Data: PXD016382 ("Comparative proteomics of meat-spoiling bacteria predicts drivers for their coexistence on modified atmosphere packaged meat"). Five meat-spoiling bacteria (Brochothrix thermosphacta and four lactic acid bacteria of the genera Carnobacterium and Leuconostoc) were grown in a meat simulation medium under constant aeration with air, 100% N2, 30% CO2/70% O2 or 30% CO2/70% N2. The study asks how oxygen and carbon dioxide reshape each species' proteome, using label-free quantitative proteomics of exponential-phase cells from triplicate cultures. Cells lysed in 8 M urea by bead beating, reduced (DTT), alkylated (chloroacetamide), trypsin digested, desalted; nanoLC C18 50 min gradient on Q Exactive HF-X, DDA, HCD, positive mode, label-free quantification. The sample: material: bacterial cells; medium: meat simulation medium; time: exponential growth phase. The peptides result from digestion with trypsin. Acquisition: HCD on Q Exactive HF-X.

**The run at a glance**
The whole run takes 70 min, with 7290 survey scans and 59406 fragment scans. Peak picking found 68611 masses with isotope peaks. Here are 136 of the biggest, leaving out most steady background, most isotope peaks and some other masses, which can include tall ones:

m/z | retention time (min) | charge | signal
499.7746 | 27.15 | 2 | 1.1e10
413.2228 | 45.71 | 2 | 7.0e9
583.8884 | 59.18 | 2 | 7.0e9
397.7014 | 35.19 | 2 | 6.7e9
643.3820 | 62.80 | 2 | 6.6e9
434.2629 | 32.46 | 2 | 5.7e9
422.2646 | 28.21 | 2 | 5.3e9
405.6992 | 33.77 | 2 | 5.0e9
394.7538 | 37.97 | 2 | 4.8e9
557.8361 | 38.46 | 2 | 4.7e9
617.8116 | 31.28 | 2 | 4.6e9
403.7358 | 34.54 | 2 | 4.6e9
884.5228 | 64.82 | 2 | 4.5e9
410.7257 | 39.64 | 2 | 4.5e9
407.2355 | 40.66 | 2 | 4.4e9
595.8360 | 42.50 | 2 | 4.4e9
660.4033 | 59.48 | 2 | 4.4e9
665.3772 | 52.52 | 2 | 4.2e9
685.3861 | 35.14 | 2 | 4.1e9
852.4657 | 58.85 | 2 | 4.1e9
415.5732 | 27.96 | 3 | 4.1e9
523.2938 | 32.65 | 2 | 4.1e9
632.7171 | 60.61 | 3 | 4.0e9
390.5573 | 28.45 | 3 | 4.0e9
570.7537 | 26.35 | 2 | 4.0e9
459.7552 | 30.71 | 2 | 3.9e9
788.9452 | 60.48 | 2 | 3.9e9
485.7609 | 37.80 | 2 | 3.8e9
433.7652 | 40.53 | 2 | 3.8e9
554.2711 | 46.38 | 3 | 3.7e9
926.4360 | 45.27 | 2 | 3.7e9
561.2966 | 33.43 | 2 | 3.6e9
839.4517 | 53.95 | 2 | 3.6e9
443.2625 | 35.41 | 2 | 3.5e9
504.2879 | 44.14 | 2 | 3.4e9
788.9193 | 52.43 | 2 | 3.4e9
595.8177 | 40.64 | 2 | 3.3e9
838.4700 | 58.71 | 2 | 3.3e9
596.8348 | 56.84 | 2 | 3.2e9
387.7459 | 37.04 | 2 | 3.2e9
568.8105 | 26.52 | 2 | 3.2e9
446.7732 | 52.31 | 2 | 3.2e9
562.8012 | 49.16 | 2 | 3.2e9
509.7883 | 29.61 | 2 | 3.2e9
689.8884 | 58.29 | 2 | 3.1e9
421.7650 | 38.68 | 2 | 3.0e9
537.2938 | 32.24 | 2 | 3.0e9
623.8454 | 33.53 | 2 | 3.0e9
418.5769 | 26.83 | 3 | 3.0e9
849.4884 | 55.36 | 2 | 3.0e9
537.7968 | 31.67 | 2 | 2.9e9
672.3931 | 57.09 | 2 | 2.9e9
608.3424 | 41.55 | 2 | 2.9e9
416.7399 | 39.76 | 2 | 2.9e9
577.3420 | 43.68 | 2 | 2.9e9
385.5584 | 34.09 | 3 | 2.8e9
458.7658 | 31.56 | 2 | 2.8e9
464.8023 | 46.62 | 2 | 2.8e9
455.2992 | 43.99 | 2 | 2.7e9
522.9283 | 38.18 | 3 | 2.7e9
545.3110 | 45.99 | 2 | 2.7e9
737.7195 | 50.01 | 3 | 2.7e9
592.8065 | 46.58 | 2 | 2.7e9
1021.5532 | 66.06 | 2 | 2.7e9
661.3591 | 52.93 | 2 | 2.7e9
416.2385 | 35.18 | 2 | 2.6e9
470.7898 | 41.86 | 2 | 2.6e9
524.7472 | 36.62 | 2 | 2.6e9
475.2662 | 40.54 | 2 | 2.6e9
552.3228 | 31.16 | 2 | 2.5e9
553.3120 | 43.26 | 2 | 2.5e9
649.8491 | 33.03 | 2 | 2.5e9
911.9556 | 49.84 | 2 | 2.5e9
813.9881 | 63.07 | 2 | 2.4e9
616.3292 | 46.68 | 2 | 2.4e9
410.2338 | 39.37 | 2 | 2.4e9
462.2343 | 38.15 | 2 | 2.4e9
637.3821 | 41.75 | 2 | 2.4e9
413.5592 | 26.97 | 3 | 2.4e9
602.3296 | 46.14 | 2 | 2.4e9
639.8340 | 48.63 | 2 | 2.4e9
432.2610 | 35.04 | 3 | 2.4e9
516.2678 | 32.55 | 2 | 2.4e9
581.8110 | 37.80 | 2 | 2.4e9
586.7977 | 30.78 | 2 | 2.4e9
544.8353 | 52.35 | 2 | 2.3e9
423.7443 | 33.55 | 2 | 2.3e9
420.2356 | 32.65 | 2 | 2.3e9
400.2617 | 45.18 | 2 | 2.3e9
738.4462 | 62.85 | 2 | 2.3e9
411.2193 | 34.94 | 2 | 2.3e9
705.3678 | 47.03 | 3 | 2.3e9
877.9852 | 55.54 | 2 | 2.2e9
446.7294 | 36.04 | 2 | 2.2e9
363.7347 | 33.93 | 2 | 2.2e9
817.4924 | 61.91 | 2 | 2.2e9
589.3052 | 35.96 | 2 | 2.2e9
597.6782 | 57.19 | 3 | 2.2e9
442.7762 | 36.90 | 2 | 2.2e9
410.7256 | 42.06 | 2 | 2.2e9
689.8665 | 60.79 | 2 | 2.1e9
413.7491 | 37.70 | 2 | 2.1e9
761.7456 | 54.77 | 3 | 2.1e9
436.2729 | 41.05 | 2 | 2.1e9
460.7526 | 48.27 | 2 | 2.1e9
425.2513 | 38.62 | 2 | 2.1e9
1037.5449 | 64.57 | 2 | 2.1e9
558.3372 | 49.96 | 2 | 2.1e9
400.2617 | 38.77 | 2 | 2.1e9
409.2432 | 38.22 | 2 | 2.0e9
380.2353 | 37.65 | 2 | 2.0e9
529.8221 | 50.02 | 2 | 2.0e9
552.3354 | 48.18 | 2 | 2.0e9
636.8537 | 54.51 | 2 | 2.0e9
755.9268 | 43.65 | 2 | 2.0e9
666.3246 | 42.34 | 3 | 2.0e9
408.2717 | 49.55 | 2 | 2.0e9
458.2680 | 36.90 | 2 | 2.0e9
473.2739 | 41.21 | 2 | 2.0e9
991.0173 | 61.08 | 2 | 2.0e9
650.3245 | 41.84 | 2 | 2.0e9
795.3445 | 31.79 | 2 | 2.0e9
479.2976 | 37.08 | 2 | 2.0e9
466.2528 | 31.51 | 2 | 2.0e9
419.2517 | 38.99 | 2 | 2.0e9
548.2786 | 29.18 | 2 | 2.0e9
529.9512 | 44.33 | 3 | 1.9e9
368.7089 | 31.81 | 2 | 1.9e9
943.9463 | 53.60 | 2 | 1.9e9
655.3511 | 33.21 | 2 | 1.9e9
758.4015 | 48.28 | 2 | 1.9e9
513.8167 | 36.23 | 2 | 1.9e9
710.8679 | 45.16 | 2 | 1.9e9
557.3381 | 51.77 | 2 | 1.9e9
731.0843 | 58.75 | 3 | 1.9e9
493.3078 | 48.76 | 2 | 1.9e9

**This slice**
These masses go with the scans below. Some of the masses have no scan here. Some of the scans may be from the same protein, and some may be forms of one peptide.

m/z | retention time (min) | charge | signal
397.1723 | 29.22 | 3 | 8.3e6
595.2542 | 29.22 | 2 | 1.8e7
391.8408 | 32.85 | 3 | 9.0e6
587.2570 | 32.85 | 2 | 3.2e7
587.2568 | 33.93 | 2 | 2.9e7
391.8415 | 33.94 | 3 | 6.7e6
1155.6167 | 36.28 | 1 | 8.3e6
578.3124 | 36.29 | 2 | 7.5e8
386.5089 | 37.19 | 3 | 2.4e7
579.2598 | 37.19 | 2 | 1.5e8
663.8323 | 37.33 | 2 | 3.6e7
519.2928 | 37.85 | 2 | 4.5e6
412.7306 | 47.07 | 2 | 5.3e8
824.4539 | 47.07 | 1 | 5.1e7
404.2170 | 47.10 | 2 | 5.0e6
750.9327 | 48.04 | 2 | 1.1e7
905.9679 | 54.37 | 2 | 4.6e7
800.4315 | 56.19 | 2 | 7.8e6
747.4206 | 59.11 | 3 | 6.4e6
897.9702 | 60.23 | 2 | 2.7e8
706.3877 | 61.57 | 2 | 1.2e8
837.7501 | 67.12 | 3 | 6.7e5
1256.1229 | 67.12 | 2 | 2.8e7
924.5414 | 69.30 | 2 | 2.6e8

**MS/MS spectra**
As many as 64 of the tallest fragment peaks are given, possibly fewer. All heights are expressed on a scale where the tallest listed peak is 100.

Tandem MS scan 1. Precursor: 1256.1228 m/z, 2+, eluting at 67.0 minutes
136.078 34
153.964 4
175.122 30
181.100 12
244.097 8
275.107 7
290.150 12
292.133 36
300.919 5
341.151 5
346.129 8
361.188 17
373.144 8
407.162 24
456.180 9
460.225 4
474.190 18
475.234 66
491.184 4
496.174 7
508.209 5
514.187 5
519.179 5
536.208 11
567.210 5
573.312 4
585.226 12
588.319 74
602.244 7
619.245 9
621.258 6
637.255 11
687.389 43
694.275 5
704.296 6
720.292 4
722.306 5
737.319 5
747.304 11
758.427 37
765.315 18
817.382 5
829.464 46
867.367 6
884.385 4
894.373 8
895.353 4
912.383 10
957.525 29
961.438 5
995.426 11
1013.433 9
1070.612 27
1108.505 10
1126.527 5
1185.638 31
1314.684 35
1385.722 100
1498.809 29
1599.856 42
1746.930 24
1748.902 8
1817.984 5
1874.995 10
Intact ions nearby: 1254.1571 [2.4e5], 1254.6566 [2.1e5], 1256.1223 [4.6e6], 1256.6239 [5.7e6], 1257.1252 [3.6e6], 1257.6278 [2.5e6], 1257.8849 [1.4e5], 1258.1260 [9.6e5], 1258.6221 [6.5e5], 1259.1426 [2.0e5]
First choice: YQDETGAFTIAEDLQAAVINADR, probability 0.99
Peak annotations: 136.078 imm Y; 175.122 y1; 244.097 internal QD; 275.107 b2-NH3; 290.150 y2; 292.133 b2; 346.129 internal DET; 361.188 y3; 373.144 internal QDE; 407.162 b3; 474.190 internal QDET; 475.234 y4; 508.209 a4; 519.179 b4-NH3; 536.208 b4; 588.319 y5; 619.245 b5-H2O; 637.255 b5; 687.389 y6; 694.275 b6; 737.319 a7; 747.304 b7-H2O; 758.427 y7; 765.315 b7; 829.464 y8; 884.385 a8; 894.373 b8-H2O; 895.353 b8-NH3; 912.383 b8; 957.525 y9; 995.426 b9-H2O; 1013.433 b9; 1070.612 y10; 1108.505 b10-H2O; 1126.527 b10; 1185.638 y11; 1314.684 y12; 1385.722 y13; 1498.809 y14; 1599.856 y15; 1746.930 y16; 1874.995 y18

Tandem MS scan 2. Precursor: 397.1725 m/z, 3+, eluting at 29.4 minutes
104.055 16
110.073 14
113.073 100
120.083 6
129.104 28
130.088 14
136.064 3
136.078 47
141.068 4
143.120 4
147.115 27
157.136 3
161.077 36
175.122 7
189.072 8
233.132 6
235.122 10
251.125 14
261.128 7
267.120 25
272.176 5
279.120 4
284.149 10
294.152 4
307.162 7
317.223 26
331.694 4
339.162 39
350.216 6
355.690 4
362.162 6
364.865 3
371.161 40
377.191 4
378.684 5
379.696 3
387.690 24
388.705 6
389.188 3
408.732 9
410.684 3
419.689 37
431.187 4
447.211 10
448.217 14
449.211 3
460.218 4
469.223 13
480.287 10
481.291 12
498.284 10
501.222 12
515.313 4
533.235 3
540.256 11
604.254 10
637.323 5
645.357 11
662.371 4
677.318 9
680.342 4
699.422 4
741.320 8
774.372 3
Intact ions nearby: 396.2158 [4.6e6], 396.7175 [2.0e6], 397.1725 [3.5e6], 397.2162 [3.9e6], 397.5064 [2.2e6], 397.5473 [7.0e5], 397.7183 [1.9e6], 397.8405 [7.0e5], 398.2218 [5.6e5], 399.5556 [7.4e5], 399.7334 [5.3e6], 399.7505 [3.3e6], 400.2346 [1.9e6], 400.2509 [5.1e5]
First choice: GMYPHYM[Oxidation]M[Oxidation]K, probability 0.99
Peak annotations: 104.055 imm M; 110.073 imm H; 129.104 y1-H2O; 130.088 y1-NH3; 136.078 imm Y; 147.115 y1; 161.077 a2; 189.072 b2; 294.152 y2; 339.162 y5-CH4SO 2+; 371.161 y5 2+; 377.191 y3-CH4SO; 387.690 y6-CH4SO 2+; 419.689 y6 2+; 469.223 y7-CH4SO 2+; 501.222 y7 2+; 540.256 y4-CH4SO; 604.254 y4; 677.318 y5-CH4SO; 741.320 y5; 774.372 y6-CH4SO

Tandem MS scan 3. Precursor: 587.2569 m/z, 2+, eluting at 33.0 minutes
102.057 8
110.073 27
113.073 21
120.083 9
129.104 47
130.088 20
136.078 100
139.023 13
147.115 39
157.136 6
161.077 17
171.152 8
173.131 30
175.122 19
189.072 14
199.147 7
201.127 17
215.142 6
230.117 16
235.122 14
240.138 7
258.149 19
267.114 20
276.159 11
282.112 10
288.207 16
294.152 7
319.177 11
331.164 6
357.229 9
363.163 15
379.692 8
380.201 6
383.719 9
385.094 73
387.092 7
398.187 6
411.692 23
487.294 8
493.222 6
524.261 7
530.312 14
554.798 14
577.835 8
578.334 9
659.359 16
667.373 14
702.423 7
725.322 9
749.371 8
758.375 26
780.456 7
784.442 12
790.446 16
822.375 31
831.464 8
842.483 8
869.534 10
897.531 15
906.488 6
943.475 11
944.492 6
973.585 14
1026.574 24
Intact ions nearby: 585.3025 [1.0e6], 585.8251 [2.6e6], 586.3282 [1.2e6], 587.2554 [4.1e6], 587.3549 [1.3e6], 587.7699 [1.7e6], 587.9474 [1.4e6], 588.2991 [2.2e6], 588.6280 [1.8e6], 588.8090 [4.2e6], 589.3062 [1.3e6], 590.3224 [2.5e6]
Against scan 2, this peptide measures about 16.00 Da lighter. The peaks in common include that scan's b2, y1 and y2. Shifted by that mass, divided by the ion's charge: that scan's y5 to 725.322, y5 2+ to 363.163, y6 2+ to 411.692, y7 2+ to 493.222.
First choice: GMYPHYMM[Oxidation]K, probability 0.90; GMYPHYM[Oxidation]MK, probability 0.05
The peaks do not settle the modification site.
Peak annotations (best match): 110.073 imm H; 129.104 y1-H2O; 130.088 y1-NH3; 136.078 imm Y; 147.115 y1; 161.077 a2; 189.072 b2; 294.152 y2; 331.164 y5-CH4SO 2+; 363.163 y5 2+; 379.692 y6-CH4SO 2+; 398.187 internal YPH; 411.692 y6 2+; 493.222 y7 2+; 524.261 y4-CH4SO; 725.322 y5; 758.375 y6-CH4SO; 822.375 y6

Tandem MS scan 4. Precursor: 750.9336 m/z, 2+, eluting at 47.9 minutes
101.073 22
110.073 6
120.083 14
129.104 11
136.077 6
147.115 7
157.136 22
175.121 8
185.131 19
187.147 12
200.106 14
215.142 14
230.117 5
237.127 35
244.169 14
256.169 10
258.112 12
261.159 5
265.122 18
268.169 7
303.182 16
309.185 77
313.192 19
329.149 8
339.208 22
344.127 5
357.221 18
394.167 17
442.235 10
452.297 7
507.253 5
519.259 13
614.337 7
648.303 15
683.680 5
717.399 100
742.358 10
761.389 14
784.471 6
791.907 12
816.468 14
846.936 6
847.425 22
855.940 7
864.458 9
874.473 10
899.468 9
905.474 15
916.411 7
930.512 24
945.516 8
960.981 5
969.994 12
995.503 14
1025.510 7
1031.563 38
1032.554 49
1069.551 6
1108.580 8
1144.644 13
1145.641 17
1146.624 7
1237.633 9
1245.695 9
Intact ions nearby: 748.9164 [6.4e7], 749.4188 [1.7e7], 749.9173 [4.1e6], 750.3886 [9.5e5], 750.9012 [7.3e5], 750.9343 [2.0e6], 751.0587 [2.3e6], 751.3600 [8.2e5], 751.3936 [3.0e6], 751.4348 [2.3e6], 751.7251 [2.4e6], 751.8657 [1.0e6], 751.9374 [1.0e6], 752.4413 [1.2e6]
First choice: AAITLTNVPGSTLSR, probability 0.99
Peak annotations: 175.121 y1; 256.169 b3; 339.208 b4-H2O; 357.221 b4; 452.297 b5-H2O; 717.399 y7; 784.471 b8; 816.468 y8; 930.512 y9; 1031.563 y10; 1144.644 y11; 1145.641 y11 M+1; 1245.695 y12

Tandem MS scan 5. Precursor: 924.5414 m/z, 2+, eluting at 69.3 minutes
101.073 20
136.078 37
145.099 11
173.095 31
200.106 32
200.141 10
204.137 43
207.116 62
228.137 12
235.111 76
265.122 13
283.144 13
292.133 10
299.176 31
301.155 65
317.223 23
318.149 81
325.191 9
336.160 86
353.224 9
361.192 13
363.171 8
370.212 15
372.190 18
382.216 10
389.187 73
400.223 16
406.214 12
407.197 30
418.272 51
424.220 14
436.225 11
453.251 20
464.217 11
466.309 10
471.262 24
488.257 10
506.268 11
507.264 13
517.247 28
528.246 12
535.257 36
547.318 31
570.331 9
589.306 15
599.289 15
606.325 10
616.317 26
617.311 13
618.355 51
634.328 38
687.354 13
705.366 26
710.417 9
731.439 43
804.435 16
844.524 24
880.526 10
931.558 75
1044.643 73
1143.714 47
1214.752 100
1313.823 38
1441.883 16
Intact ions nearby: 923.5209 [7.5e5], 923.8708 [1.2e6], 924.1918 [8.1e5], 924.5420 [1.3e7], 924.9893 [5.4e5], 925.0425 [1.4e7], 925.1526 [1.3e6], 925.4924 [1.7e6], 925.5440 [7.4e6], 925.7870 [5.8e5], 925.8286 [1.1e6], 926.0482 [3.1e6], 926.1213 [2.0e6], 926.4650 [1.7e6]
First choice: AYTAQVAVLSILAETLGK, probability 0.99
Peak annotations: 101.073 imm Q; 136.078 imm Y; 145.099 internal TA-CO; 173.095 internal TA; 200.106 internal AQ; 200.141 internal QV-CO; 204.137 y2; 207.116 a2; 228.137 internal QV; 235.111 b2; 265.122 internal YT; 283.144 internal TAQ-H2O; 299.176 internal AQV; 301.155 internal TAQ; 317.223 y3; 318.149 b3-H2O; 336.160 b3; 370.212 internal AQVA; 389.187 b4-H2O; 400.223 internal TAQV; 407.197 b4; 418.272 y4; 464.217 internal YTAQ; 507.264 a5; 517.247 b5-H2O; 535.257 b5; 547.318 y5; 616.317 b6-H2O; 618.355 y6; 634.328 b6; 687.354 b7-H2O; 705.366 b7; 731.439 y7; 804.435 b8; 844.524 y8; 931.558 y9; 1044.643 y10; 1143.714 y11; 1214.752 y12; 1313.823 y13; 1441.883 y14

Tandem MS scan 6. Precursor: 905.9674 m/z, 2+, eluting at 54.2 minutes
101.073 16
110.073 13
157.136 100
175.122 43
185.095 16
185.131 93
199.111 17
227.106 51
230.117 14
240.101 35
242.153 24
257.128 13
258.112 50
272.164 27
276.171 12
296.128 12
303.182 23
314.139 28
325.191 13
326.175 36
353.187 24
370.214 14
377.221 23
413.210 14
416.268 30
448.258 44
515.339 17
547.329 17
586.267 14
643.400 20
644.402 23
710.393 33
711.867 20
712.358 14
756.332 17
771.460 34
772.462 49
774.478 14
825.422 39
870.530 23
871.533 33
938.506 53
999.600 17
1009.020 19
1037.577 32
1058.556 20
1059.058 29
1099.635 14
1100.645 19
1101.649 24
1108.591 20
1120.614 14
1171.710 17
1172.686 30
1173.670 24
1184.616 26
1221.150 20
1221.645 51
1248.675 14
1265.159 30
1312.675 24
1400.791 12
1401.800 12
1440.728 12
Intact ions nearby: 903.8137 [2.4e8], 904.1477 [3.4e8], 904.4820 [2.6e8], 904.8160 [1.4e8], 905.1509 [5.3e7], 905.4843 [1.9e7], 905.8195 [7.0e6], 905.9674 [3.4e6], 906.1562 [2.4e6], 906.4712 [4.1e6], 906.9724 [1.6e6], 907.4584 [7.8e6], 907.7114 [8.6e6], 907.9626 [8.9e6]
First choice: EQIQQM[Oxidation]VLDYVATTR, probability 0.99
Peak annotations: 101.073 imm Q; 175.122 y1; 230.117 a2; 240.101 b2-H2O; 258.112 b2; 272.164 internal VAT; 276.171 y2; 353.187 b3-H2O; 370.214 internal QIQ; 377.221 y3; 413.210 y7 2+; 448.258 y4; 547.329 y5; 710.393 y6; 711.867 y12-H2O 2+; 712.358 y12-NH3 2+; 825.422 y7; 938.506 y8; 1037.577 y9; 1120.614 y10-CH4SO; 1184.616 y10; 1248.675 y11-CH4SO; 1312.675 y11; 1440.728 y12

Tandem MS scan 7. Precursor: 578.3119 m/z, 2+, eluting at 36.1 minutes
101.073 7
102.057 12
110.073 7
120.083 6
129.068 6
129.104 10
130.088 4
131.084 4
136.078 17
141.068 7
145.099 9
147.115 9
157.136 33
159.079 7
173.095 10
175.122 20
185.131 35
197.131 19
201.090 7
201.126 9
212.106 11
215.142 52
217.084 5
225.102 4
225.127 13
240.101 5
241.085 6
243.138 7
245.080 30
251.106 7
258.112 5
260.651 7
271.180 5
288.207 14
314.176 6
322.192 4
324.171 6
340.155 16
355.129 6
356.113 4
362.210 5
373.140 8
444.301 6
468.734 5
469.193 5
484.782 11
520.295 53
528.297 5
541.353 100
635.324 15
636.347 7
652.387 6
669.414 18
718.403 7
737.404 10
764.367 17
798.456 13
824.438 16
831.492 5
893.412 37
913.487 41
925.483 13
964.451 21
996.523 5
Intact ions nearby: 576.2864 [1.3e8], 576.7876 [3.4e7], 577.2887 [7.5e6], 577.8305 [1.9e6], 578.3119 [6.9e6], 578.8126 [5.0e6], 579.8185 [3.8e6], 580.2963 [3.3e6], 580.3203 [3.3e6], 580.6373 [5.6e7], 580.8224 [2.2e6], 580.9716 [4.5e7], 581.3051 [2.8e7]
First choice: EIDEQPGVIR, probability 0.99
Peak annotations: 101.073 imm Q; 102.057 a1; 175.122 y1; 215.142 a2; 225.127 b2-H2O; 243.138 b2; 271.180 y5 2+; 288.207 y2; 340.155 b3-H2O; 355.129 internal DEQ-H2O; 373.140 internal DEQ; 444.301 y4; 541.353 y5; 652.387 y6-NH3; 669.414 y6; 798.456 y7; 913.487 y8
Likely co-fragmented peptide: GTATSTNSFIR/2 at m/z 577.80, with 159.079 b2; 737.404 y6; 824.438 y7; 925.483 y8; 996.523 y9

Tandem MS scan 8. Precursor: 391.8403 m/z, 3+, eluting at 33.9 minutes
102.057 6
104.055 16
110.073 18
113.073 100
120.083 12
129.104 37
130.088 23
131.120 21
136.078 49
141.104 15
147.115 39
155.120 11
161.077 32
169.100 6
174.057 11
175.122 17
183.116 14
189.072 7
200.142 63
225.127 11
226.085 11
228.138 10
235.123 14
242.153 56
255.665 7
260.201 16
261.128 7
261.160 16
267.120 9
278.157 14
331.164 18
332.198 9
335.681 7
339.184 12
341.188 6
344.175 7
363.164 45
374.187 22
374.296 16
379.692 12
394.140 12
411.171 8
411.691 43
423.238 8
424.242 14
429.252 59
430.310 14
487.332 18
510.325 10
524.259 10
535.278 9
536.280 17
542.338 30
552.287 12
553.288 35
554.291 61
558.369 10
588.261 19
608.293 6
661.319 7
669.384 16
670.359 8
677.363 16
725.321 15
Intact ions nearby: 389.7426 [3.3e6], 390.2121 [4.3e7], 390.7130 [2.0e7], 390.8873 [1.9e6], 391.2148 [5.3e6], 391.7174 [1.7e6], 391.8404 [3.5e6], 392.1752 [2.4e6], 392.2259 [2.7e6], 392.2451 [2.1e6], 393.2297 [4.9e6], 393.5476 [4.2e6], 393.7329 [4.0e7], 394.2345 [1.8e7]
The same neutral mass as scan 3, at another charge. A modification may sit on another residue here, which would move the fragments between the two sites. Recurring here: that scan's b2, y1, y5, y5 2+ and y6 2+.
First choice: GMYPHYM[Oxidation]MK, probability 0.95
Peak annotations: 104.055 imm M; 110.073 imm H; 129.104 y1-H2O; 130.088 y1-NH3; 136.078 imm Y; 147.115 y1; 161.077 a2; 189.072 b2; 261.128 y2-NH3; 278.157 y2; 331.164 y5-CH4SO 2+; 363.164 y5 2+; 379.692 y6-CH4SO 2+; 411.691 y6 2+; 524.259 y4-CH4SO; 588.261 y4; 661.319 y5-CH4SO; 725.321 y5

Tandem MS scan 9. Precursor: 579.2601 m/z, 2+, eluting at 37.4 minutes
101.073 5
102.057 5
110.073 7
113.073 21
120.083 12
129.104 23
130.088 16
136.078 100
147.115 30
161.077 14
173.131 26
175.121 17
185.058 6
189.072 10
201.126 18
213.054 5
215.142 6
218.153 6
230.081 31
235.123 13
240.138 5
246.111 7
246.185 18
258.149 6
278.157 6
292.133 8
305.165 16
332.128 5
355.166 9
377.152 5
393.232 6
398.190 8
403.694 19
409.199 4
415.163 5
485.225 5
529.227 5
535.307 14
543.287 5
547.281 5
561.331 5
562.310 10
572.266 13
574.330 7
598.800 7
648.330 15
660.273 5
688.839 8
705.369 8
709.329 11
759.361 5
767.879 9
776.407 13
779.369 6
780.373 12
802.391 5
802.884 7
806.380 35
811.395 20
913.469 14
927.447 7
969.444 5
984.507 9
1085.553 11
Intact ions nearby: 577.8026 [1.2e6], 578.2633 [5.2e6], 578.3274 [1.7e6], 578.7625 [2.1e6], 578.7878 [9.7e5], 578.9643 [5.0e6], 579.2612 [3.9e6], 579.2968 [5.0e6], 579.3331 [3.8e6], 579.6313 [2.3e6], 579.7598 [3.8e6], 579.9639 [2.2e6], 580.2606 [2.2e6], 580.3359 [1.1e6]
Relative to scan 8, the neutral mass is about 15.99 Da lighter. The peaks in common include scan 8's b2, y1 and y2. Moved by the same mass, divided by the ion's charge: that scan's y4 to 572.266, y5 to 709.329, y5 2+ to 355.166, y6 2+ to 403.694.
First choice: GMYPHYMMK, probability 0.99
Peak annotations: 110.073 imm H; 129.104 y1-H2O; 130.088 y1-NH3; 136.078 imm Y; 147.115 y1; 161.077 a2; 189.072 b2; 278.157 y2; 355.166 y5 2+; 398.190 internal YPH; 403.694 y6 2+; 409.199 y3; 485.225 y7 2+; 529.227 internal MYPH; 572.266 y4; 660.273 internal PHYMM; 709.329 y5; 806.380 y6; 969.444 y7
Likely co-fragmented peptide: ISGTYQTAHAMAQEVK/3 at m/z 578.96, with 201.126 b2; 246.185 y2; 258.149 b3; 574.330 y5; 705.369 y6; 776.407 y7; 913.469 y8; 984.507 y9; 1085.553 y10

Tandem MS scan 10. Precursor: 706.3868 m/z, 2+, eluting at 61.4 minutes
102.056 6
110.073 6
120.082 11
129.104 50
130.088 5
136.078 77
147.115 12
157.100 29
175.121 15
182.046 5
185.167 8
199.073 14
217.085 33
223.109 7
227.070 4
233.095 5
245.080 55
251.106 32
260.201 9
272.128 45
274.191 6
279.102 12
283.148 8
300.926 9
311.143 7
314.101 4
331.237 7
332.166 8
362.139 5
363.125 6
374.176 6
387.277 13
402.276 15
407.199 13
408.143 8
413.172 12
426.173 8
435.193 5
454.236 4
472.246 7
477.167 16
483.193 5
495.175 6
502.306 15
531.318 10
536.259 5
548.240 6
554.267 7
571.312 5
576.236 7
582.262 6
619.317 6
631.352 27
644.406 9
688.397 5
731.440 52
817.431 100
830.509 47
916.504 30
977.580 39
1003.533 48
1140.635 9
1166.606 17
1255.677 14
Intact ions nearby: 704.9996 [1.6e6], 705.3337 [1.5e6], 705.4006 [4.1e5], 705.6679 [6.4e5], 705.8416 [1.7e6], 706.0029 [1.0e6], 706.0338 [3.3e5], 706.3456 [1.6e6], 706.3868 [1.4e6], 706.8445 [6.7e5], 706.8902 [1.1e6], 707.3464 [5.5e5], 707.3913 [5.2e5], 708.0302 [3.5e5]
First choice: GVDYFVSLEAALK, probability 0.99
Peak annotations: 102.056 imm E; 120.082 imm F; 129.104 a2; 130.088 y1-NH3; 136.078 imm Y; 147.115 y1; 157.100 b2; 251.106 internal DY-CO; 260.201 y2; 272.128 b3; 279.102 internal DY; 283.148 internal YF-CO; 311.143 internal YF; 331.237 y3; 402.276 y4; 407.199 a4; 426.173 internal DYF; 435.193 b4; 531.318 y5; 554.267 a5; 582.262 b5; 644.406 y6; 731.440 y7; 830.509 y8; 977.580 y9; 1140.635 y10; 1255.677 y11

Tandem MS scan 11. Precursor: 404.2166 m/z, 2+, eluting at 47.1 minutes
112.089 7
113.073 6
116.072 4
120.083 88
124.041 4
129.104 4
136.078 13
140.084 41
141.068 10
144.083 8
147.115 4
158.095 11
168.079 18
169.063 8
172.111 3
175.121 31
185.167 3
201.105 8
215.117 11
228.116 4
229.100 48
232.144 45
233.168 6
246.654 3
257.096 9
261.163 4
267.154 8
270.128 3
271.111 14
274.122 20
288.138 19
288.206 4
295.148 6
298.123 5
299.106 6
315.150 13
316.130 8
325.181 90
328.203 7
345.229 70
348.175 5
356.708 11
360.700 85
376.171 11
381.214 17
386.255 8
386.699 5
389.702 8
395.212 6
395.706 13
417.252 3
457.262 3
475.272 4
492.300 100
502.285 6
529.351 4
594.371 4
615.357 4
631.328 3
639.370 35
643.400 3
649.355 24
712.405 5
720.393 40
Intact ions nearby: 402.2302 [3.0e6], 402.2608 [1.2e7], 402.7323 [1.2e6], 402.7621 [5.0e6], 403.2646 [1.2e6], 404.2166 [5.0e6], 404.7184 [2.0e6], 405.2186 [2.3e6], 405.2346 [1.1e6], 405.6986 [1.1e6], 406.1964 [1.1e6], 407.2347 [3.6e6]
First choice: N[Ammonia-loss]AFFLGR, probability 0.75
Peak annotations: 112.089 imm R-NH3; 120.083 imm F; 141.068 a2; 158.095 y1-NH3; 169.063 b2; 175.121 y1; 215.117 y2-NH3; 232.144 y2; 233.168 internal FL-CO; 246.654 y4 2+; 261.163 internal FL; 267.154 internal FF-CO; 288.138 a3; 295.148 internal FF; 298.123 b3-H2O; 299.106 b3-NH3; 316.130 b3; 328.203 y3-NH3; 345.229 y3; 395.212 parent-H2O 2+; 395.706 parent-NH3 2+; 475.272 y4-NH3; 492.300 y4; 639.370 y5

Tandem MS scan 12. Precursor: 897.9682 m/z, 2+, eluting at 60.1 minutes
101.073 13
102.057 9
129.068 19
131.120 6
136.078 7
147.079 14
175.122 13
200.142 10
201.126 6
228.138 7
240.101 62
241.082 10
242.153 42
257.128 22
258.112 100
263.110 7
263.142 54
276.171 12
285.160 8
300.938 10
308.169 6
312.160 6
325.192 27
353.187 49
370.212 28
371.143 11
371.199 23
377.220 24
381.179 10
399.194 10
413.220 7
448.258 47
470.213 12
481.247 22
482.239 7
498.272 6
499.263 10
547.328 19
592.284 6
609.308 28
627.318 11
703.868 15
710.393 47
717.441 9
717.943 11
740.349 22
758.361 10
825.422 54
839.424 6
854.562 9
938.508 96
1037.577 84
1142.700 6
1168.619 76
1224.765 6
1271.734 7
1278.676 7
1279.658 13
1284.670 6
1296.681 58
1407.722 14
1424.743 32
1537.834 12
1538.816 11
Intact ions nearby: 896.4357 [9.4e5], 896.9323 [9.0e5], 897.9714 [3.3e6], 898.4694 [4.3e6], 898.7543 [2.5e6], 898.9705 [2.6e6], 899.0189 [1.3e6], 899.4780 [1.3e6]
Against scan 6, the neutral mass is about 16.00 Da lighter. Recurring here: scan 6's y2, y3, y4, y5, y6, y7, y8 and y9. Shifted by that mass: scan 6's y10 to 1168.619, y11 to 1296.681, y12 to 1424.743.
First choice: EQIQQMVLDYVATTR, probability 0.99
Peak annotations: 101.073 imm Q; 102.057 a1; 136.078 imm Y; 175.122 y1; 240.101 b2-H2O; 241.082 b2-NH3; 242.153 internal QI; 257.128 internal QQ; 258.112 b2; 263.142 internal YV; 276.171 y2; 353.187 b3-H2O; 370.212 internal QIQ; 371.199 b3; 377.220 y3; 448.258 y4; 481.247 b4-H2O; 498.272 internal QIQQ; 499.263 b4; 547.328 y5; 609.308 b5-H2O; 627.318 b5; 703.868 y12-H2O 2+; 710.393 y6; 740.349 b6-H2O; 758.361 b6; 825.422 y7; 839.424 b7-H2O; 938.508 y8; 1037.577 y9; 1168.619 y10; 1278.676 y11-H2O; 1279.658 y11-NH3; 1296.681 y11; 1407.722 y12-NH3; 1424.743 y12; 1537.834 y13

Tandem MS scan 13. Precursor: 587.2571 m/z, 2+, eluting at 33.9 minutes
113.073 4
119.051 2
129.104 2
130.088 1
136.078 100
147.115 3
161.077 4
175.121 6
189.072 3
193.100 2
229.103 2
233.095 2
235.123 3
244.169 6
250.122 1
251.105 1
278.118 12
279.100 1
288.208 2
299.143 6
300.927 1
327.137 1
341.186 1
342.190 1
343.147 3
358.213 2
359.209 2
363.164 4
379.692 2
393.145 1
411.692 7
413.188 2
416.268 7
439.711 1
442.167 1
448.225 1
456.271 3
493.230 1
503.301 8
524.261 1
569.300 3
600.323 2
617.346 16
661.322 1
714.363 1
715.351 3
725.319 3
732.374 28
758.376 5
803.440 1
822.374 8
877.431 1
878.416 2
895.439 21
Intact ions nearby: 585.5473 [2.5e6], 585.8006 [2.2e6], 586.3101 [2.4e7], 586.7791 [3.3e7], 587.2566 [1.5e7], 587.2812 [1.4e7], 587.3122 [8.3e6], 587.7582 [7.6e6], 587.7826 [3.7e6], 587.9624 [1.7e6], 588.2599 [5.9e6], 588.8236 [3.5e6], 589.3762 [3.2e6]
Same precursor as scan 3. A modification may sit on another residue here, which would move the fragments between the two sites. Recurring here: that scan's b2, y1, y5, y5 2+, y6 and y6 2+.
First choice: GMYPHYM[Oxidation]MK, probability 0.55; GMYPHYMM[Oxidation]K, probability 0.45
The peaks do not settle the modification site.
Peak annotations (best match): 129.104 y1-H2O; 130.088 y1-NH3; 136.078 imm Y; 147.115 y1; 161.077 a2; 189.072 b2; 235.123 internal PH; 363.164 y5 2+; 379.692 y6-CH4SO 2+; 411.692 y6 2+; 524.261 y4-CH4SO; 661.322 y5-CH4SO; 725.319 y5; 758.376 y6-CH4SO; 822.374 y6

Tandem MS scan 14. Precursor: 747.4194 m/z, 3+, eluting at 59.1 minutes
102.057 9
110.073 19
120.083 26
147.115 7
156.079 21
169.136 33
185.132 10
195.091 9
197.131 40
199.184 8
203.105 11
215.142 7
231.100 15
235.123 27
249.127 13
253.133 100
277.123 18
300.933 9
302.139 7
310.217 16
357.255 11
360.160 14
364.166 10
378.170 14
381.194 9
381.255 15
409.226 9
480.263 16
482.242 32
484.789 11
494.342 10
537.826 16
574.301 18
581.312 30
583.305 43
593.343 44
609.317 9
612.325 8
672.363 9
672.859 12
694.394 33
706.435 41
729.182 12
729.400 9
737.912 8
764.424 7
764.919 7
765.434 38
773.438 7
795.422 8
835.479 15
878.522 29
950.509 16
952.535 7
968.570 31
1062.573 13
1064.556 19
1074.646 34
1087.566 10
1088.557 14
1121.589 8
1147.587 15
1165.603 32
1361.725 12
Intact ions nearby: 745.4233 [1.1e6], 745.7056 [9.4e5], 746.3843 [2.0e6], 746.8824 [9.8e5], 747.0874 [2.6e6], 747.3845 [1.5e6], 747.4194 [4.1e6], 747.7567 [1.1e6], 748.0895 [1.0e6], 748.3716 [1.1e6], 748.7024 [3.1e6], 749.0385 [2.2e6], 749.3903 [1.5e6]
First choice: HGTIALIEDDTPVIALVTQPH, probability 0.90
Peak annotations: 102.057 imm E; 110.073 imm H; 156.079 y1; 169.136 internal PV-CO; 185.132 internal IA; 195.091 b2; 197.131 internal PV; 215.142 internal TI; 235.123 y2-H2O; 253.133 y2; 310.217 internal PVI; 364.166 y3-NH3; 381.194 y3; 381.255 internal PVIA; 409.226 b4; 480.263 b5; 482.242 y4; 494.342 internal PVIAL; 537.826 y10 2+; 581.312 y5; 593.343 b6; 672.859 b13-H2O 2+; 694.394 y6; 706.435 b7; 729.400 b14-H2O 2+; 764.919 b15-H2O 2+; 765.434 y7; 835.479 b8; 878.522 y8; 950.509 b9; 1074.646 y10

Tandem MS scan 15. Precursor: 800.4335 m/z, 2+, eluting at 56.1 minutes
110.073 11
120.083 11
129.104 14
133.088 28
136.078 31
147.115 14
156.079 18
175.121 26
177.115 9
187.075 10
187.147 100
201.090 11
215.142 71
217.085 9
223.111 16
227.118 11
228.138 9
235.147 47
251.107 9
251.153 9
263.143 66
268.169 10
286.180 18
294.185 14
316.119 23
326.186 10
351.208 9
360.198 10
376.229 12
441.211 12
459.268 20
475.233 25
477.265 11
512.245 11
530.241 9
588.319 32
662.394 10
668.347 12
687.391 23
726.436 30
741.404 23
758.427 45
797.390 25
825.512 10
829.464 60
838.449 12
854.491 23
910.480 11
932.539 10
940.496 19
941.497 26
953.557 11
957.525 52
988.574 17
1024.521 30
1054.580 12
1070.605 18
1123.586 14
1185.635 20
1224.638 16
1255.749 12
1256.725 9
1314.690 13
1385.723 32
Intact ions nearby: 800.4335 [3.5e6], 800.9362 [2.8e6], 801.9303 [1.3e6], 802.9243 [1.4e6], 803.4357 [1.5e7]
Against scan 1, the neutral mass is about 911.38 Da lighter. Shared peaks include scan 1's y6, y7, y8, y9, y10, y11, y12 and y13. Moved by the same mass: scan 1's b10 to 215.142 (b2 here).
First choice: TIAEDLQAAVINADR, probability 0.99
Peak annotations: 175.121 y1; 187.075 internal AD; 187.147 a2; 201.090 internal AE; 215.142 b2; 228.138 internal IN; 268.169 b3-H2O; 286.180 b3; 316.119 internal AED; 475.233 y4; 512.245 b5-H2O; 588.319 y5; 687.391 y6; 741.404 y7-NH3; 758.427 y7; 829.464 y8; 940.496 y9-NH3; 957.525 y9; 1070.605 y10; 1185.635 y11; 1314.690 y12; 1385.723 y13

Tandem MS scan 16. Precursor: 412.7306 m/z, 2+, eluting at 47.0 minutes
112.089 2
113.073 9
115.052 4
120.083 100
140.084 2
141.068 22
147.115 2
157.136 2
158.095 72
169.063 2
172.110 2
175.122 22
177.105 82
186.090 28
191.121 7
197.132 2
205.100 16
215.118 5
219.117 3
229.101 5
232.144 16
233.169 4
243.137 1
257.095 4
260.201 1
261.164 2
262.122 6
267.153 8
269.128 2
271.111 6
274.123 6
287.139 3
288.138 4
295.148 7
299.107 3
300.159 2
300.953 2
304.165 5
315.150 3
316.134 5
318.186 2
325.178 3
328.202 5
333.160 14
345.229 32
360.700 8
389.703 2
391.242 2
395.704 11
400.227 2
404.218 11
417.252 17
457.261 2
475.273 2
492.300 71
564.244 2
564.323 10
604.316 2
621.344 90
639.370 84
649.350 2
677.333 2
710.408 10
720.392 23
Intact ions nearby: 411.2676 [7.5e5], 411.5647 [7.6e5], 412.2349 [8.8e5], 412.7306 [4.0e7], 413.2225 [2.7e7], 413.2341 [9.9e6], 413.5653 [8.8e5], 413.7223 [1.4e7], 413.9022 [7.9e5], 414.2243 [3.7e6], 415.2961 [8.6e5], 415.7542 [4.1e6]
First choice: NAFFLGR, probability 0.99
Peak annotations: 112.089 imm R-NH3; 120.083 imm F; 158.095 a2; 169.063 b2-NH3; 175.122 y1; 186.090 b2; 191.121 internal AF-CO; 215.118 y2-NH3; 219.117 internal AF; 232.144 y2; 233.169 internal FL-CO; 261.164 internal FL; 267.153 internal FF-CO; 295.148 internal FF; 315.150 b3-H2O; 316.134 b3-NH3; 318.186 internal FLG; 328.202 y3-NH3; 333.160 b3; 345.229 y3; 404.218 parent-NH3 2+; 475.273 y4-NH3; 492.300 y4; 639.370 y5; 710.408 y6

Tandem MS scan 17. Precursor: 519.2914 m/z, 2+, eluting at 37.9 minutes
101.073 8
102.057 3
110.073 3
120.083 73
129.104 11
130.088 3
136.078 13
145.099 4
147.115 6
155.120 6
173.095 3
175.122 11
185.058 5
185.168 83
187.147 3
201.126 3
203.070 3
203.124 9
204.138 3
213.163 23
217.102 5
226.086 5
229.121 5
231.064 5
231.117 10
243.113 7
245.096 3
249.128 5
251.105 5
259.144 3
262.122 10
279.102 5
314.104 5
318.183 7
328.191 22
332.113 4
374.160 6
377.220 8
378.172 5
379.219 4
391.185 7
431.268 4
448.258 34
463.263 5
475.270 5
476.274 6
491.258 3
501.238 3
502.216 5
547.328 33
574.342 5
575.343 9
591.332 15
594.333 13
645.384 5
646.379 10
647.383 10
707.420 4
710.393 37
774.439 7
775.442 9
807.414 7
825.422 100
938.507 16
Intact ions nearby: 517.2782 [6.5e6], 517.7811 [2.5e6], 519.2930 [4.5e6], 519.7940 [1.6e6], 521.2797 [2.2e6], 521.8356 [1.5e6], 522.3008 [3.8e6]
Compared with scan 12, this peptide measures about 757.35 Da lighter. Shared peaks include scan 12's y1, y3, y4, y5, y6, y7 and y8.
First choice: VLDYVATTR, probability 0.99
Peak annotations: 136.078 imm Y; 145.099 internal AT-CO; 173.095 internal AT; 175.122 y1; 185.168 a2; 201.126 internal LD-CO; 213.163 b2; 229.121 internal LD; 251.105 internal DY-CO; 259.144 y2-NH3; 279.102 internal DY; 328.191 b3; 377.220 y3; 378.172 internal DYV; 448.258 y4; 463.263 a4; 491.258 b4; 547.328 y5; 710.393 y6; 807.414 y7-H2O; 825.422 y7; 938.507 y8

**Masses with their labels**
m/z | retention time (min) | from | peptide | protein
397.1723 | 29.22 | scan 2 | GMYPHYM[Oxidation]M[Oxidation]K | glmS
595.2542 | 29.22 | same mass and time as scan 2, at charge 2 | GMYPHYM[Oxidation]M[Oxidation]K | glmS
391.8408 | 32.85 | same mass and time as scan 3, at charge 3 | GMYPHYMM[Oxidation]K (site uncertain) | glmS
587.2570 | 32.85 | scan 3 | GMYPHYMM[Oxidation]K (site uncertain) | glmS
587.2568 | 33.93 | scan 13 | GMYPHYM[Oxidation]MK (site uncertain) | glmS
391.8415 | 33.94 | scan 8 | GMYPHYM[Oxidation]MK | glmS
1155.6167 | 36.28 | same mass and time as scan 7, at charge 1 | EIDEQPGVIR | glmS
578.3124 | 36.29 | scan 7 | EIDEQPGVIR | glmS
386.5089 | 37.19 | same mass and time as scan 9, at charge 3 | GMYPHYMMK | glmS
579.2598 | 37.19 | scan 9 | GMYPHYMMK | glmS
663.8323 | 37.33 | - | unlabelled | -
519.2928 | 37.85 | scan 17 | VLDYVATTR | glmS
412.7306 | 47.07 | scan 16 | NAFFLGR | glmS
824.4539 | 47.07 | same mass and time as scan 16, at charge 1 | NAFFLGR | glmS
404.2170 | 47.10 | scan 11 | N[Ammonia-loss]AFFLGR (uncertain) | glmS, if the peptide is right
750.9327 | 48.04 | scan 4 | AAITLTNVPGSTLSR | glmS
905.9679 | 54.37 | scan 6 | EQIQQM[Oxidation]VLDYVATTR | glmS
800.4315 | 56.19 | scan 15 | TIAEDLQAAVINADR | glmS
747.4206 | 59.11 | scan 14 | HGTIALIEDDTPVIALVTQPH | glmS (or a close relative)
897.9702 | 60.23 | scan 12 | EQIQQMVLDYVATTR | glmS
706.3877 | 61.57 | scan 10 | GVDYFVSLEAALK | glmS
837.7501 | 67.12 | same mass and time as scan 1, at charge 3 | YQDETGAFTIAEDLQAAVINADR | glmS
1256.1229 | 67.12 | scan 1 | YQDETGAFTIAEDLQAAVINADR | glmS
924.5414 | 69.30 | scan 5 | AYTAQVAVLSILAETLGK | glmS

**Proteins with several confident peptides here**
- Scans 1, 2, 3, 4, 5, 6, 7, 8, 9, 10, 12, 13, 14, 15, 16 and 17: 11 peptides of Glutamine--fructose-6-phosphate aminotransferase [isomerizing] (glmS, A0A1D2L2N9). These scans cover residues 247-265, 271-293, 367-381, 402-419, 448-482 and 501-521 of its 601 residues. 1 of the peptides could also come from a close relative. Scan 11 may belong here too.